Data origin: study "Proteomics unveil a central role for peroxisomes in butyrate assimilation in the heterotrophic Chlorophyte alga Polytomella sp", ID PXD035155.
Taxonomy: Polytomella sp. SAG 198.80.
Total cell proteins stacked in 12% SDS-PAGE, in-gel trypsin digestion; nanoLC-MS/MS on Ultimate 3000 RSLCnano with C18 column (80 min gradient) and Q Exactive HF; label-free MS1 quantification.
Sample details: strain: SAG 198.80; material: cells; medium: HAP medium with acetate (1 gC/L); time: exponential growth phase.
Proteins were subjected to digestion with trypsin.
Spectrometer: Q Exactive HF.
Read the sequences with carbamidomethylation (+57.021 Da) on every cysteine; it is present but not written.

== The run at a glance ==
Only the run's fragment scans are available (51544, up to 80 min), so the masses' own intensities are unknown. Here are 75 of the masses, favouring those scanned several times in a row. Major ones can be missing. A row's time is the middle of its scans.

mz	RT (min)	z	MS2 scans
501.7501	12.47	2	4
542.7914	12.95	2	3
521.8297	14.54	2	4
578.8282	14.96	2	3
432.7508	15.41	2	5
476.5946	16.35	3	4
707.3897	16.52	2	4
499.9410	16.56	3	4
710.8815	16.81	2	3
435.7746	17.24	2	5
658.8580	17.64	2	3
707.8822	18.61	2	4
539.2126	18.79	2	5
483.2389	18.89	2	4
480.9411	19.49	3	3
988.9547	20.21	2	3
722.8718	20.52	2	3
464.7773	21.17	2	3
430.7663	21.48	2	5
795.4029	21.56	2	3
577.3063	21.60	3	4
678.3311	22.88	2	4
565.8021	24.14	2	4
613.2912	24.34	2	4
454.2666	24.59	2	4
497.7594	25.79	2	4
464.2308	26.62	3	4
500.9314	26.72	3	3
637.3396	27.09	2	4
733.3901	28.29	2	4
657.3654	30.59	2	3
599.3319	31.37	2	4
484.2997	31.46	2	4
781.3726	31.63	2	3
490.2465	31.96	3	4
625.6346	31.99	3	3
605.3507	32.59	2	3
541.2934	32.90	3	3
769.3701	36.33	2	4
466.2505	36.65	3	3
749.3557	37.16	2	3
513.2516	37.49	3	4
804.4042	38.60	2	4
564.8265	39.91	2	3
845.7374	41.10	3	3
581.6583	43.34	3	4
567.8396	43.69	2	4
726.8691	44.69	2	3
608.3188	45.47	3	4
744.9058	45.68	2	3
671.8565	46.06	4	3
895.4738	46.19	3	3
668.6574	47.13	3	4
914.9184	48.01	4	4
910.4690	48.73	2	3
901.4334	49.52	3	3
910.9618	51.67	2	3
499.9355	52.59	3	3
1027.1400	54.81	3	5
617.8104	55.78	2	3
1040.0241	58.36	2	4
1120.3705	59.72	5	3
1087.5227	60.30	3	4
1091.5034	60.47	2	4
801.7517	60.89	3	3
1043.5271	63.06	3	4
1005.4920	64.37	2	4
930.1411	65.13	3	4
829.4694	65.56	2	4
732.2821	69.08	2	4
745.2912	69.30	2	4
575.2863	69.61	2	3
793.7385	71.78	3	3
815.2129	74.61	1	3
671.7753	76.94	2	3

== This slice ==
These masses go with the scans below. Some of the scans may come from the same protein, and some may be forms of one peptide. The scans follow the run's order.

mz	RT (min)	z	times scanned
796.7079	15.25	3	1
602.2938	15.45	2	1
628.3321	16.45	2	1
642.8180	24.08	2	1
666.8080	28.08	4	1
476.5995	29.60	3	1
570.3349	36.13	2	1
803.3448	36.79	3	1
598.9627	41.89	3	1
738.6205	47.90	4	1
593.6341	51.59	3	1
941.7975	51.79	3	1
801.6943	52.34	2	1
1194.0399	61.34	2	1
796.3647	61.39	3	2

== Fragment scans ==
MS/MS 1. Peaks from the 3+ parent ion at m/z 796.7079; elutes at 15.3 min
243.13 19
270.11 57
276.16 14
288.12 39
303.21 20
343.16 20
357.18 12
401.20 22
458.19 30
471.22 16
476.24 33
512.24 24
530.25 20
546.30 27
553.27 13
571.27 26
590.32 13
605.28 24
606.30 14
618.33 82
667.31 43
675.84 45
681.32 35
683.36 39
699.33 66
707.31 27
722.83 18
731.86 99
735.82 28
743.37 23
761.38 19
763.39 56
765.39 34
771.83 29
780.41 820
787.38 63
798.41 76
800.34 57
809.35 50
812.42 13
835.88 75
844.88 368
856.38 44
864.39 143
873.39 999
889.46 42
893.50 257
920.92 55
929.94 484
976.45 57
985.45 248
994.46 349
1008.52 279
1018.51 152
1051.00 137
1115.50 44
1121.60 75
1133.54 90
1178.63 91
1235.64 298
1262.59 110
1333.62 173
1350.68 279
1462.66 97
Peptide call: ASEIELGPEEAEDERKEAEEK
Match probability: 99%
Other candidates: none
Source protein: PB1 domain-containing protein (PPAR00522_LOCUS13407, A0A7S0V5M7, Polytomella parva)
Interpreted peaks: 276.16 y2 | 476.24 y4 | 605.28 y5 | 889.46 y7 | 1018.51 y8 | 1133.54 y9 | 1262.59 y10 | 1333.62 y11 | 667.31 y11(2+) | 1462.66 y12 | 844.88 y14(2+) | 873.39 y15(2+) | 929.94 y16(2+) | 994.46 y17(2+) | 1051.00 y18(2+) | 288.12 b3 | 401.20 b4 | 530.25 b5 | 722.83 y12-H2O(2+) | 835.88 y14-H2O(2+) | 864.39 y15-H2O(2+) | 920.92 y16-H2O(2+) | 985.45 y17-H2O(2+) | 270.11 b3-H2O | 512.24 b5-H2O | 243.13 internal-EI

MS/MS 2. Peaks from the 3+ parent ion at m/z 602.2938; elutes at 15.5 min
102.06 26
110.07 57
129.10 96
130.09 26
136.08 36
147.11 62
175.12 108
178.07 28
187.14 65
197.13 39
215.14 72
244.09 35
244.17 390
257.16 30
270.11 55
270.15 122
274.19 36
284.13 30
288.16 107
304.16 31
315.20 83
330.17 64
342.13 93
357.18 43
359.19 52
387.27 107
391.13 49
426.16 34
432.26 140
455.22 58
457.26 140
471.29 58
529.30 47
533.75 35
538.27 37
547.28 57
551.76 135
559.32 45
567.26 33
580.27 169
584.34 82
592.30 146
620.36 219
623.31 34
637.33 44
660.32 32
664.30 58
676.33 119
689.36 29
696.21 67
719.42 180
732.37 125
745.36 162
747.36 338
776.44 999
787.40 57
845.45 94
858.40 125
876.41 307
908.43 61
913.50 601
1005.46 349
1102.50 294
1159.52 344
Peptide call: ASEIELGPEEAEDERK at M+3
Match probability: 99%
Other candidates: none
Source protein: PB1 domain-containing protein (PPAR00522_LOCUS13407, A0A7S0V5M7, Polytomella parva)
Interpreted peaks: 147.11 y1 | 432.26 y3 | 547.28 y4 | 676.33 y5 | 747.36 y6 | 876.41 y7 | 1102.50 y9 | 551.76 y9(2+) | 1159.52 y10 | 580.27 y10(2+) | 129.10 y1-H2O | 130.09 y1-NH3 | 858.40 y7-H2O | 270.11 b3-H2O | 284.13 internal-GPE | 330.17 internal-SEI | 102.06 E immonium

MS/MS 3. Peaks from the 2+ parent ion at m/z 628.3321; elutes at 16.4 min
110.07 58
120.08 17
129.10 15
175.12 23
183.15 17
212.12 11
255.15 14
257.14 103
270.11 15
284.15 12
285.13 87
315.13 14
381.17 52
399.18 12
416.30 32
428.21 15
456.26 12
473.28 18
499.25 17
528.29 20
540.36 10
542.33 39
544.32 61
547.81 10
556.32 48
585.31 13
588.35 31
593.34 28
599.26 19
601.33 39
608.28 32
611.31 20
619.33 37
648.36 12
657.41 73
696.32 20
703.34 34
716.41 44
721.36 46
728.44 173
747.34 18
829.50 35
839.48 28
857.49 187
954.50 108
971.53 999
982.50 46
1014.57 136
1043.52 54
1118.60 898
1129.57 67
Peptide call: HFNEALALNAR
Match probability: 99%
Other candidates: none
Source protein: PB1 domain-containing protein (PPAR00522_LOCUS13407, A0A7S0V5M7, Polytomella parva)
Interpreted peaks: 175.12 y1 | 473.28 y4 | 544.32 y5 | 657.41 y6 | 728.44 y7 | 857.49 y8 | 971.53 y9 | 1118.60 y10 | 285.13 b2 | 399.18 b3 | 599.26 b5 | 456.26 y4-NH3 | 839.48 y8-H2O | 954.50 y9-NH3 | 381.17 b3-H2O | 257.14 a2 | 619.33 parent-H2O(2+) | 315.13 internal-NEA | 110.07 H immonium | 120.08 F immonium

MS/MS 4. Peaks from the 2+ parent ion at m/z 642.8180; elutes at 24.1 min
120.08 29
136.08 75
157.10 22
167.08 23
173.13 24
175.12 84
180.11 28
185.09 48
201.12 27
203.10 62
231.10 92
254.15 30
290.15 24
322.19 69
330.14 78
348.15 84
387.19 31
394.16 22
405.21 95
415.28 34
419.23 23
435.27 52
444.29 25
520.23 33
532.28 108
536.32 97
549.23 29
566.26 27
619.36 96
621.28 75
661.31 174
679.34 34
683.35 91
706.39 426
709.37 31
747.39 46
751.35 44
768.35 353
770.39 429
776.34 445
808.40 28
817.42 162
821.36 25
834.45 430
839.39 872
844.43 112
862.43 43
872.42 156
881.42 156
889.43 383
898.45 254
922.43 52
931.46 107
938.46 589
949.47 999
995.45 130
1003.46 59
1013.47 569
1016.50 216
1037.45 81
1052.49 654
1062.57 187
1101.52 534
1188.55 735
Peptide call: ASLDQSM[Oxidation]TLFR
Match probability: 99%
Other candidates: none
Source protein: PB1 domain-containing protein (PPAR00522_LOCUS13407, A0A7S0V5M7, Polytomella parva)
Interpreted peaks: 175.12 y1 | 322.19 y2 | 435.27 y3 | 536.32 y4 | 683.35 y5 | 770.39 y6 | 898.45 y7 | 1013.47 y8 | 387.19 b4 | 619.36 y5-CH4SO | 706.39 y6-CH4SO | 834.45 y7-CH4SO | 881.42 y7-NH3 | 949.47 y8-CH4SO | 1062.57 y9-CH4SO | 254.15 b3-H2O | 120.08 F immonium

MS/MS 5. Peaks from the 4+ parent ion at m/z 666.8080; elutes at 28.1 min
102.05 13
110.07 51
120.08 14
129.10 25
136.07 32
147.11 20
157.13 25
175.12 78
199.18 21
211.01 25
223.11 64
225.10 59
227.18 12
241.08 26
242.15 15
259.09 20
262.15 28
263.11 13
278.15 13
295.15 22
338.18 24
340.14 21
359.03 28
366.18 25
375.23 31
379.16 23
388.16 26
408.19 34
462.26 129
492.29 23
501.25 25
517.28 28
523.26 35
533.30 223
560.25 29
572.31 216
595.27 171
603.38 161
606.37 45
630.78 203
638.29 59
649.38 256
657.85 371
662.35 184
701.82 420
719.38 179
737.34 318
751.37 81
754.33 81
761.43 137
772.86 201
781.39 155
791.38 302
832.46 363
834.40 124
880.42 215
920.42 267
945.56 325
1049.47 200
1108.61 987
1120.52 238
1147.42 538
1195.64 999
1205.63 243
Peptide call: KKESGASDDEAAAAAAAAEEEEASLSR
Match probability: 99%
Other candidates: none
Source protein: PB1 domain-containing protein (PPAR00522_LOCUS13407, A0A7S0V5M7, Polytomella parva)
Interpreted peaks: 175.12 y1 | 262.15 y2 | 375.23 y3 | 462.26 y4 | 533.30 y5 | 662.35 y6 | 791.38 y7 | 920.42 y8 | 1049.47 y9 | 1120.52 y10 | 129.10 b2(2+) | 595.27 b12(2+) | 630.78 b13(2+) | 701.82 b15(2+) | 737.34 b16(2+) | 772.86 b17(2+) | 102.05 E immonium
Further peaks fit a co-eluting peptide: HSYLANLPYVR [z=2] - 225.10 b2 | 388.16 b3 | 761.43 y6 | 832.46 y7 | 1108.61 y9 | 1195.64 y10

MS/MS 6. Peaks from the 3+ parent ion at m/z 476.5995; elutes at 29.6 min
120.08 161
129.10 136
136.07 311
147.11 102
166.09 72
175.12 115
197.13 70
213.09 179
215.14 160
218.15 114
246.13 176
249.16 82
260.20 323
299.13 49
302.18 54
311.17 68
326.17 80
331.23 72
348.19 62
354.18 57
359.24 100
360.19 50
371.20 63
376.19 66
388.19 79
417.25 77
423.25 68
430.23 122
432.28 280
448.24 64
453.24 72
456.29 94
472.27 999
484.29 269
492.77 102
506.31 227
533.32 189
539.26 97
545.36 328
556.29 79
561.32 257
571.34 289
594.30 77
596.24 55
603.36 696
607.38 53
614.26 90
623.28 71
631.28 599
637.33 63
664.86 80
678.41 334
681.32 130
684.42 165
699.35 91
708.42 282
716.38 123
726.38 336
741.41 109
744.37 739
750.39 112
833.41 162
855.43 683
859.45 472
Peptide call: CKVDAGLLVPDIK
Match probability: 99%
Other candidates: none
Source protein: PB1 domain-containing protein (PPAR00522_LOCUS13407, A0A7S0V5M7, Polytomella parva)
Interpreted peaks: 147.11 y1 | 260.20 y2 | 472.27 y4 | 571.34 y5 | 684.42 y6 | 423.25 y12(3+) | 631.28 b6 | 744.37 b7 | 129.10 y1-H2O

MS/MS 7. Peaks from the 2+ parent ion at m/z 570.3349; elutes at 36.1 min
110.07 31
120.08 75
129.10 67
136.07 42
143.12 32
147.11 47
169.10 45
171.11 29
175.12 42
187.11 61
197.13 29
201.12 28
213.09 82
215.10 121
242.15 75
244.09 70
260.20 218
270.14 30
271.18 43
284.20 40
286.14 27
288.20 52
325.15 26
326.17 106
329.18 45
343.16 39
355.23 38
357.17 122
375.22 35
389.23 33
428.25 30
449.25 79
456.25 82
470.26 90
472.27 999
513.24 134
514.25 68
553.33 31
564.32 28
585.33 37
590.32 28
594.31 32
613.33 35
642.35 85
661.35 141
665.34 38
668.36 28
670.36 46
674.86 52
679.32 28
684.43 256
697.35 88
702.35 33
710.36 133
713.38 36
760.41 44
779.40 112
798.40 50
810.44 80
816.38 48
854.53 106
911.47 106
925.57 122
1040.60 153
Relative to scan 6, this peptide measures about 288.12 Da lighter. Shared peaks include scan 6's y1, y2, y4 and y6. Shifted by that mass: scan 6's b6 to 343.16 (b4 here), b7 to 456.25 (b5 here).
Peptide call: VDAGLLVPDIK
Match probability: 99%
Other candidates: none
Source protein: PB1 domain-containing protein (PPAR00522_LOCUS13407, A0A7S0V5M7, Polytomella parva)
Interpreted peaks: 147.11 y1 | 260.20 y2 | 375.22 y3 | 472.27 y4 | 684.43 y6 | 854.53 y8 | 925.57 y9 | 1040.60 y10 | 215.10 b2 | 286.14 b3 | 343.16 b4 | 456.25 b5 | 129.10 y1-H2O | 553.33 y5-H2O | 325.15 b4-H2O | 187.11 a2 | 428.25 a5 | 143.12 internal-GL-CO | 171.11 internal-GL | 197.13 internal-VP | 213.09 internal-PD | 242.15 internal-AGL | 244.09 internal-DAG | 284.20 internal-GLL | 326.17 internal-PDI | 355.23 internal-AGLL | 357.17 internal-DAGL

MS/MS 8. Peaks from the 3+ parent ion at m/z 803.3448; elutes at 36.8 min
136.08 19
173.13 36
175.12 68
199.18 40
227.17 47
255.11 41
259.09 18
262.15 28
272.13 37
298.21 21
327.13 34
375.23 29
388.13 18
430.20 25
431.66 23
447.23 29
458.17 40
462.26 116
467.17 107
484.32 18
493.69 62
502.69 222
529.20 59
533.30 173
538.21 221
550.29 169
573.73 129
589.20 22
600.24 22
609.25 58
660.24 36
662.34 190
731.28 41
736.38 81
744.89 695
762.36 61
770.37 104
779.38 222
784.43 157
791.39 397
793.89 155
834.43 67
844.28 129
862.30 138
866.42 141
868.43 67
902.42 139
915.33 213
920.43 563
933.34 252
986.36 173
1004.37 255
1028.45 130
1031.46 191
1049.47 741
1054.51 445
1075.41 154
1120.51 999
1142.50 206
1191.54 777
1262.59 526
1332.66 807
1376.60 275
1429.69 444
Against scan 5, the neutral mass is about 256.19 Da lighter. The peaks in common include that scan's y3, y4, y5, y6, y7, y8, y9 and y10.
Peptide call: ESGASDDEAAAAAAAAEEEEASLSR
Match probability: 99%
Other candidates: none
Source protein: PB1 domain-containing protein (PPAR00522_LOCUS13407, A0A7S0V5M7, Polytomella parva)
Interpreted peaks: 175.12 y1 | 262.15 y2 | 375.23 y3 | 462.26 y4 | 533.30 y5 | 662.34 y6 | 791.39 y7 | 920.43 y8 | 1049.47 y9 | 1120.51 y10 | 1191.54 y11 | 1262.59 y12 | 862.30 b9 | 933.34 b10 | 1004.37 b11 | 1075.41 b12 | 902.42 y8-H2O | 1031.46 y9-H2O | 327.13 b4-H2O | 844.28 b9-H2O | 915.33 b10-H2O | 986.36 b11-H2O | 259.09 internal-EE | 388.13 internal-EEE

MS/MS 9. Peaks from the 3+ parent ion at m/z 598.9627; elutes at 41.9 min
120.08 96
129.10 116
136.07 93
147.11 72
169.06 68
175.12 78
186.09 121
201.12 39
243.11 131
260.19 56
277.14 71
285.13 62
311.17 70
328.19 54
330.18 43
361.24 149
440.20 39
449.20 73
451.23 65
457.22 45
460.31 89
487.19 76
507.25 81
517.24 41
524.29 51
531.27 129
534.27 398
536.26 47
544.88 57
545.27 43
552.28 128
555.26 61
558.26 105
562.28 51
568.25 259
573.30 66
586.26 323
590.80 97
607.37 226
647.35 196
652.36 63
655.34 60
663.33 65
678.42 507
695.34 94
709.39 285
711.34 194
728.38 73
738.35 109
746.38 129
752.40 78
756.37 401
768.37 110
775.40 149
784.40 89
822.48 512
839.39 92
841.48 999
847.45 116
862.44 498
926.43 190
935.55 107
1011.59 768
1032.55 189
Peptide call: HFDSVIGLSQLM[Oxidation]FER
Match probability: 99%
Other candidates: none
Source protein: PB1 domain-containing protein (PPAR00522_LOCUS13407, A0A7S0V5M7, Polytomella parva)
Interpreted peaks: 175.12 y1 | 451.23 y3 | 711.34 y5 | 839.39 y6 | 926.43 y7 | 285.13 b2 | 487.19 b4 | 586.26 b5 | 756.37 b7 | 647.35 y5-CH4SO | 775.40 y6-CH4SO | 862.44 y7-CH4SO | 568.25 b5-H2O | 738.35 b7-H2O | 534.27 b10-NH3(2+) | 590.80 b11-NH3(2+) | 558.26 a5 | 120.08 F immonium

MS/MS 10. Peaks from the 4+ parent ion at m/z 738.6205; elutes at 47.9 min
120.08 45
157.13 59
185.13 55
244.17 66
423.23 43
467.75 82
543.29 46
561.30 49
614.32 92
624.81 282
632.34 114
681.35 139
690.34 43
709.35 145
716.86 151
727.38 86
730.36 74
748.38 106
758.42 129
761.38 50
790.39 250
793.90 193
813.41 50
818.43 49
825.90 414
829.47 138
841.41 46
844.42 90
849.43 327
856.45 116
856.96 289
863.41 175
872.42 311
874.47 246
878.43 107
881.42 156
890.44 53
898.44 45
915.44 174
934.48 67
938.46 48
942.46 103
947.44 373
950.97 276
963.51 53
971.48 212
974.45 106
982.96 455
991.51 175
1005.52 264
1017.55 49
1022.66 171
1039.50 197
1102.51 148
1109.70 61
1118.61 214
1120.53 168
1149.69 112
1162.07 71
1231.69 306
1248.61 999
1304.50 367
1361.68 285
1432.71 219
Peptide call: ALFTQALELADQAM[Oxidation]AIGAEKDQEESKK
Match probability: 99%
Other candidates: none
Source protein: PB1 domain-containing protein (PPAR00522_LOCUS13407, A0A7S0V5M7, Polytomella parva)
Interpreted peaks: 748.38 y6 | 863.41 y7 | 991.51 y8 | 1120.53 y9 | 1248.61 y11 | 624.81 y11(2+) | 1361.68 y12 | 681.35 y12(2+) | 1432.71 y13 | 716.86 y13(2+) | 790.39 y14(2+) | 825.90 y15(2+) | 947.44 y17(2+) | 982.96 y18(2+) | 1039.50 y19(2+) | 185.13 b2 | 561.30 b5 | 632.34 b6 | 874.47 b8 | 730.36 y6-H2O | 793.90 y15-CH4SO(2+) | 881.42 y16-NH3(2+) | 915.44 y17-CH4SO(2+) | 950.97 y18-CH4SO(2+) | 974.45 y18-NH3(2+) | 543.29 b5-H2O | 614.32 b6-H2O | 856.45 b8-H2O | 157.13 a2 | 120.08 F immonium

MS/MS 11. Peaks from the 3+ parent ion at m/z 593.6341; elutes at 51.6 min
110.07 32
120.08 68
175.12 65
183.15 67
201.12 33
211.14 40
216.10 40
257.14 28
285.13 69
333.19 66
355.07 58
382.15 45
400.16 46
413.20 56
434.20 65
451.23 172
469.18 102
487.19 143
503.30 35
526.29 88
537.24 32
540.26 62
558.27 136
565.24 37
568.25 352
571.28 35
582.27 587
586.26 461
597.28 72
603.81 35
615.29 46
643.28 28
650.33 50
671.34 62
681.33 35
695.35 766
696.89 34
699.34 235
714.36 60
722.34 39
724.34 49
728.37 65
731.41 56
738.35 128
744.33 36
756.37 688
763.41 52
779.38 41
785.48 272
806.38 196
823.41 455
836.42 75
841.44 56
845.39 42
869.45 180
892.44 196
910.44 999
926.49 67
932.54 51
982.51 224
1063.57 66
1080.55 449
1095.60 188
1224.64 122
Compared with scan 9, the neutral mass is about 15.99 Da lighter. Recurring here: that scan's b2, b5, b7, y1 and y3. Moved by the same mass: scan 9's y5 to 695.35, y6 to 823.41, y7 to 910.44.
Peptide call: HFDSVIGLSQLMFER
Match probability: 99%
Other candidates: none
Source protein: PB1 domain-containing protein (PPAR00522_LOCUS13407, A0A7S0V5M7, Polytomella parva)
Interpreted peaks: 175.12 y1 | 451.23 y3 | 582.27 y4 | 695.35 y5 | 823.41 y6 | 910.44 y7 | 1080.55 y9 | 285.13 b2 | 400.16 b3 | 586.26 b5 | 699.34 b6 | 756.37 b7 | 869.45 b8 | 434.20 y3-NH3 | 565.24 y4-NH3 | 806.38 y6-NH3 | 892.44 y7-H2O | 382.15 b3-H2O | 469.18 b4-H2O | 568.25 b5-H2O | 681.33 b6-H2O | 738.35 b7-H2O | 257.14 a2 | 558.27 a5 | 671.34 a6 | 728.37 a7 | 201.12 internal-LS | 216.10 internal-SQ | 110.07 H immonium | 120.08 F immonium

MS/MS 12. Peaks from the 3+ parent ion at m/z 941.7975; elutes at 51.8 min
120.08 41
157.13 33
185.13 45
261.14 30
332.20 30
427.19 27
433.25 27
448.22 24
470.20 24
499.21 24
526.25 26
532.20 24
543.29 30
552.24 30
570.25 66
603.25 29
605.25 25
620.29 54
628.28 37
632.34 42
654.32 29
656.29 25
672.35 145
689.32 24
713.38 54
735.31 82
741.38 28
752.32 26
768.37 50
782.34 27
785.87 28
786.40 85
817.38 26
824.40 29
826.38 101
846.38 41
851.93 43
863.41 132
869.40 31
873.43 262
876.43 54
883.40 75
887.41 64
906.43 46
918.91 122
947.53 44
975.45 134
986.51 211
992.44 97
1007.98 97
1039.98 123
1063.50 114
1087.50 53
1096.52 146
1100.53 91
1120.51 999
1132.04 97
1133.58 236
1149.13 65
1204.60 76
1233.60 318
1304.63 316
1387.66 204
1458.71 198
Compared with scan 10, the neutral mass is about 128.08 Da lighter. Recurring here: scan 10's b2 and b6. Moved by the same mass: that scan's y6 to 620.29 (y5 here), y8 to 863.41 (y7 here), y9 to 992.44 (y8 here), y11 to 1120.51 (y10 here), y12 to 1233.60 (y11 here).
Peptide call: ALFTQALELADQAM[Oxidation]AIGAEKDQEESK
Match probability: 99%
Other candidates: none
Source protein: PB1 domain-containing protein (PPAR00522_LOCUS13407, A0A7S0V5M7, Polytomella parva)
Interpreted peaks: 620.29 y5 | 735.31 y6 | 863.41 y7 | 992.44 y8 | 1063.50 y9 | 1120.51 y10 | 1233.60 y11 | 1304.63 y12 | 883.40 y16(2+) | 918.91 y17(2+) | 975.45 y18(2+) | 1039.98 y19(2+) | 1096.52 y20(2+) | 1132.04 y21(2+) | 185.13 b2 | 332.20 b3 | 433.25 b4 | 632.34 b6 | 603.25 y5-NH3 | 846.38 y7-NH3 | 552.24 y10-NH3(2+) | 1387.66 y13-CH4SO | 1458.71 y14-CH4SO | 817.38 y15-NH3(2+) | 1007.98 y19-CH4SO(2+) | 1087.50 y20-H2O(2+) | 543.29 b5-H2O | 157.13 a2 | 448.22 internal-FTQA | 120.08 F immonium

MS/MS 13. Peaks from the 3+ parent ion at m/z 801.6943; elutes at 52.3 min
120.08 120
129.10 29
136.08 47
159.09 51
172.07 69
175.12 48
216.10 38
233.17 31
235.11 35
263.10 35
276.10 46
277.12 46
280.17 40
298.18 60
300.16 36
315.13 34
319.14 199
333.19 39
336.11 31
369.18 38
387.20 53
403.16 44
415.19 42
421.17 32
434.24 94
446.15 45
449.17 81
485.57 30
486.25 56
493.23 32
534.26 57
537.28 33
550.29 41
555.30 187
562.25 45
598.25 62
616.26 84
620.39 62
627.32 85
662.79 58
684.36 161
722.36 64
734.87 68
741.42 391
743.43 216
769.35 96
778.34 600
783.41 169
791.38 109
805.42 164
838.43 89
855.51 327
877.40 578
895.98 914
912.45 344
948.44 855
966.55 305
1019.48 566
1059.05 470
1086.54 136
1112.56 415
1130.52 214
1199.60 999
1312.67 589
Peptide call: GNFLFEWSQM[Oxidation]QAAVNDDTWK
Match probability: 90%
Other candidates: none
Source protein: PB1 domain-containing protein (PPAR00522_LOCUS13407, A0A7S0V5M7, Polytomella parva)
Interpreted peaks: 333.19 y2 | 434.24 y3 | 778.34 y6 | 877.40 y7 | 948.44 y8 | 1019.48 y9 | 172.07 b2 | 319.14 b3 | 129.10 y1-H2O | 403.16 internal-EWS | 446.15 internal-NDDT | 120.08 F immonium | 159.09 W immonium

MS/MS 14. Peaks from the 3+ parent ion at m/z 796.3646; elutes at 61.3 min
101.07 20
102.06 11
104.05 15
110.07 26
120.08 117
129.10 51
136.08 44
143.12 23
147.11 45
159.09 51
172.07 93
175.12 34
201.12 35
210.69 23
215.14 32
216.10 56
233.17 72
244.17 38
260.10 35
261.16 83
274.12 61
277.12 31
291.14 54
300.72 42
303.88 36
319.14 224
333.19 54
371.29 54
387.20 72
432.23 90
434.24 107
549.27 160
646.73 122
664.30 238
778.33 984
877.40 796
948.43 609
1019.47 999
Relative to scan 13, this peptide measures about 15.99 Da lighter. The peaks in common include scan 13's b2, b3, y2, y3, y6, y7, y8 and y9.
Peptide call: GNFLFEWSQMQAAVNDDTWK
Match probability: 99%
Other candidates: none
Source protein: PB1 domain-containing protein (PPAR00522_LOCUS13407, A0A7S0V5M7, Polytomella parva)
Interpreted peaks: 147.11 y1 | 333.19 y2 | 434.24 y3 | 549.27 y4 | 664.30 y5 | 778.33 y6 | 877.40 y7 | 948.43 y8 | 1019.47 y9 | 172.07 b2 | 319.14 b3 | 432.23 b4 | 129.10 y1-H2O | 291.14 a3 | 216.10 internal-SQ | 233.17 internal-FL-CO | 260.10 internal-QM | 261.16 internal-FL | 274.12 internal-WS | 277.12 internal-FE | 101.07 Q immonium | 102.06 E immonium | 104.05 M immonium | 120.08 F immonium | 159.09 W immonium

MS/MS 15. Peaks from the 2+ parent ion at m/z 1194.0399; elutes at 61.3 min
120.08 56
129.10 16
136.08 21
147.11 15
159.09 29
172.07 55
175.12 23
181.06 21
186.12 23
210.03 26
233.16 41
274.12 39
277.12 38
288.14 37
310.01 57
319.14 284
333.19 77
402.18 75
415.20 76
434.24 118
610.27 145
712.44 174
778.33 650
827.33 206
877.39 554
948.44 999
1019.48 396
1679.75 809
The same neutral mass as scan 14, in a different charge state and at about the same time. The peaks in common include scan 14's b3, y1, y2, y3, y6, y7, y8 and y9.
Peptide call: GNFLFEWSQMQAAVNDDTWK
Match probability: 99%
Other candidates: none
Source protein: PB1 domain-containing protein (PPAR00522_LOCUS13407, A0A7S0V5M7, Polytomella parva)
Interpreted peaks: 147.11 y1 | 333.19 y2 | 434.24 y3 | 778.33 y6 | 877.39 y7 | 948.44 y8 | 1019.48 y9 | 1679.75 y14 | 172.07 b2 | 319.14 b3 | 129.10 y1-H2O | 415.20 b4-NH3 | 274.12 internal-WS | 277.12 internal-FE | 288.14 internal-TW | 402.18 internal-WSQ | 120.08 F immonium | 159.09 W immonium

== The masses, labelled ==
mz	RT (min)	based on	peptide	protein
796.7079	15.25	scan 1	ASEIELGPEEAEDERKEAEEK	PB1 domain-containing protein (A0A7S0V5M7)
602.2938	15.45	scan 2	ASEIELGPEEAEDERK at M+3	PB1 domain-containing protein (A0A7S0V5M7)
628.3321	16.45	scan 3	HFNEALALNAR	PB1 domain-containing protein (A0A7S0V5M7)
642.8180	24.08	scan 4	ASLDQSM[Oxidation]TLFR	PB1 domain-containing protein (A0A7S0V5M7)
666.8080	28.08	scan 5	KKESGASDDEAAAAAAAAEEEEASLSR	PB1 domain-containing protein (A0A7S0V5M7)
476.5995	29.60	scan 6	CKVDAGLLVPDIK	PB1 domain-containing protein (A0A7S0V5M7)
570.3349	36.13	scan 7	VDAGLLVPDIK	PB1 domain-containing protein (A0A7S0V5M7)
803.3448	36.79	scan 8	ESGASDDEAAAAAAAAEEEEASLSR	PB1 domain-containing protein (A0A7S0V5M7)
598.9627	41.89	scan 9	HFDSVIGLSQLM[Oxidation]FER	PB1 domain-containing protein (A0A7S0V5M7)
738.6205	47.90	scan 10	ALFTQALELADQAM[Oxidation]AIGAEKDQEESKK	PB1 domain-containing protein (A0A7S0V5M7)
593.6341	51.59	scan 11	HFDSVIGLSQLMFER	PB1 domain-containing protein (A0A7S0V5M7)
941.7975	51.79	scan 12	ALFTQALELADQAM[Oxidation]AIGAEKDQEESK	PB1 domain-containing protein (A0A7S0V5M7)
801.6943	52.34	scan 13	GNFLFEWSQM[Oxidation]QAAVNDDTWK	PB1 domain-containing protein (A0A7S0V5M7)
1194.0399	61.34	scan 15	GNFLFEWSQMQAAVNDDTWK	PB1 domain-containing protein (A0A7S0V5M7)
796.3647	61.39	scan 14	GNFLFEWSQMQAAVNDDTWK	PB1 domain-containing protein (A0A7S0V5M7)

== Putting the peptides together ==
- Scans 1, 2, 3, 4, 5, 6, 7, 8, 9, 10, 11, 12, 13, 14 and 15: 12 peptides of PB1 domain-containing protein (PPAR00522_LOCUS13407, A0A7S0V5M7, Polytomella parva). These scans cover residues 421-459, 509-562, 569-599 and 618-638 of its 686 residues.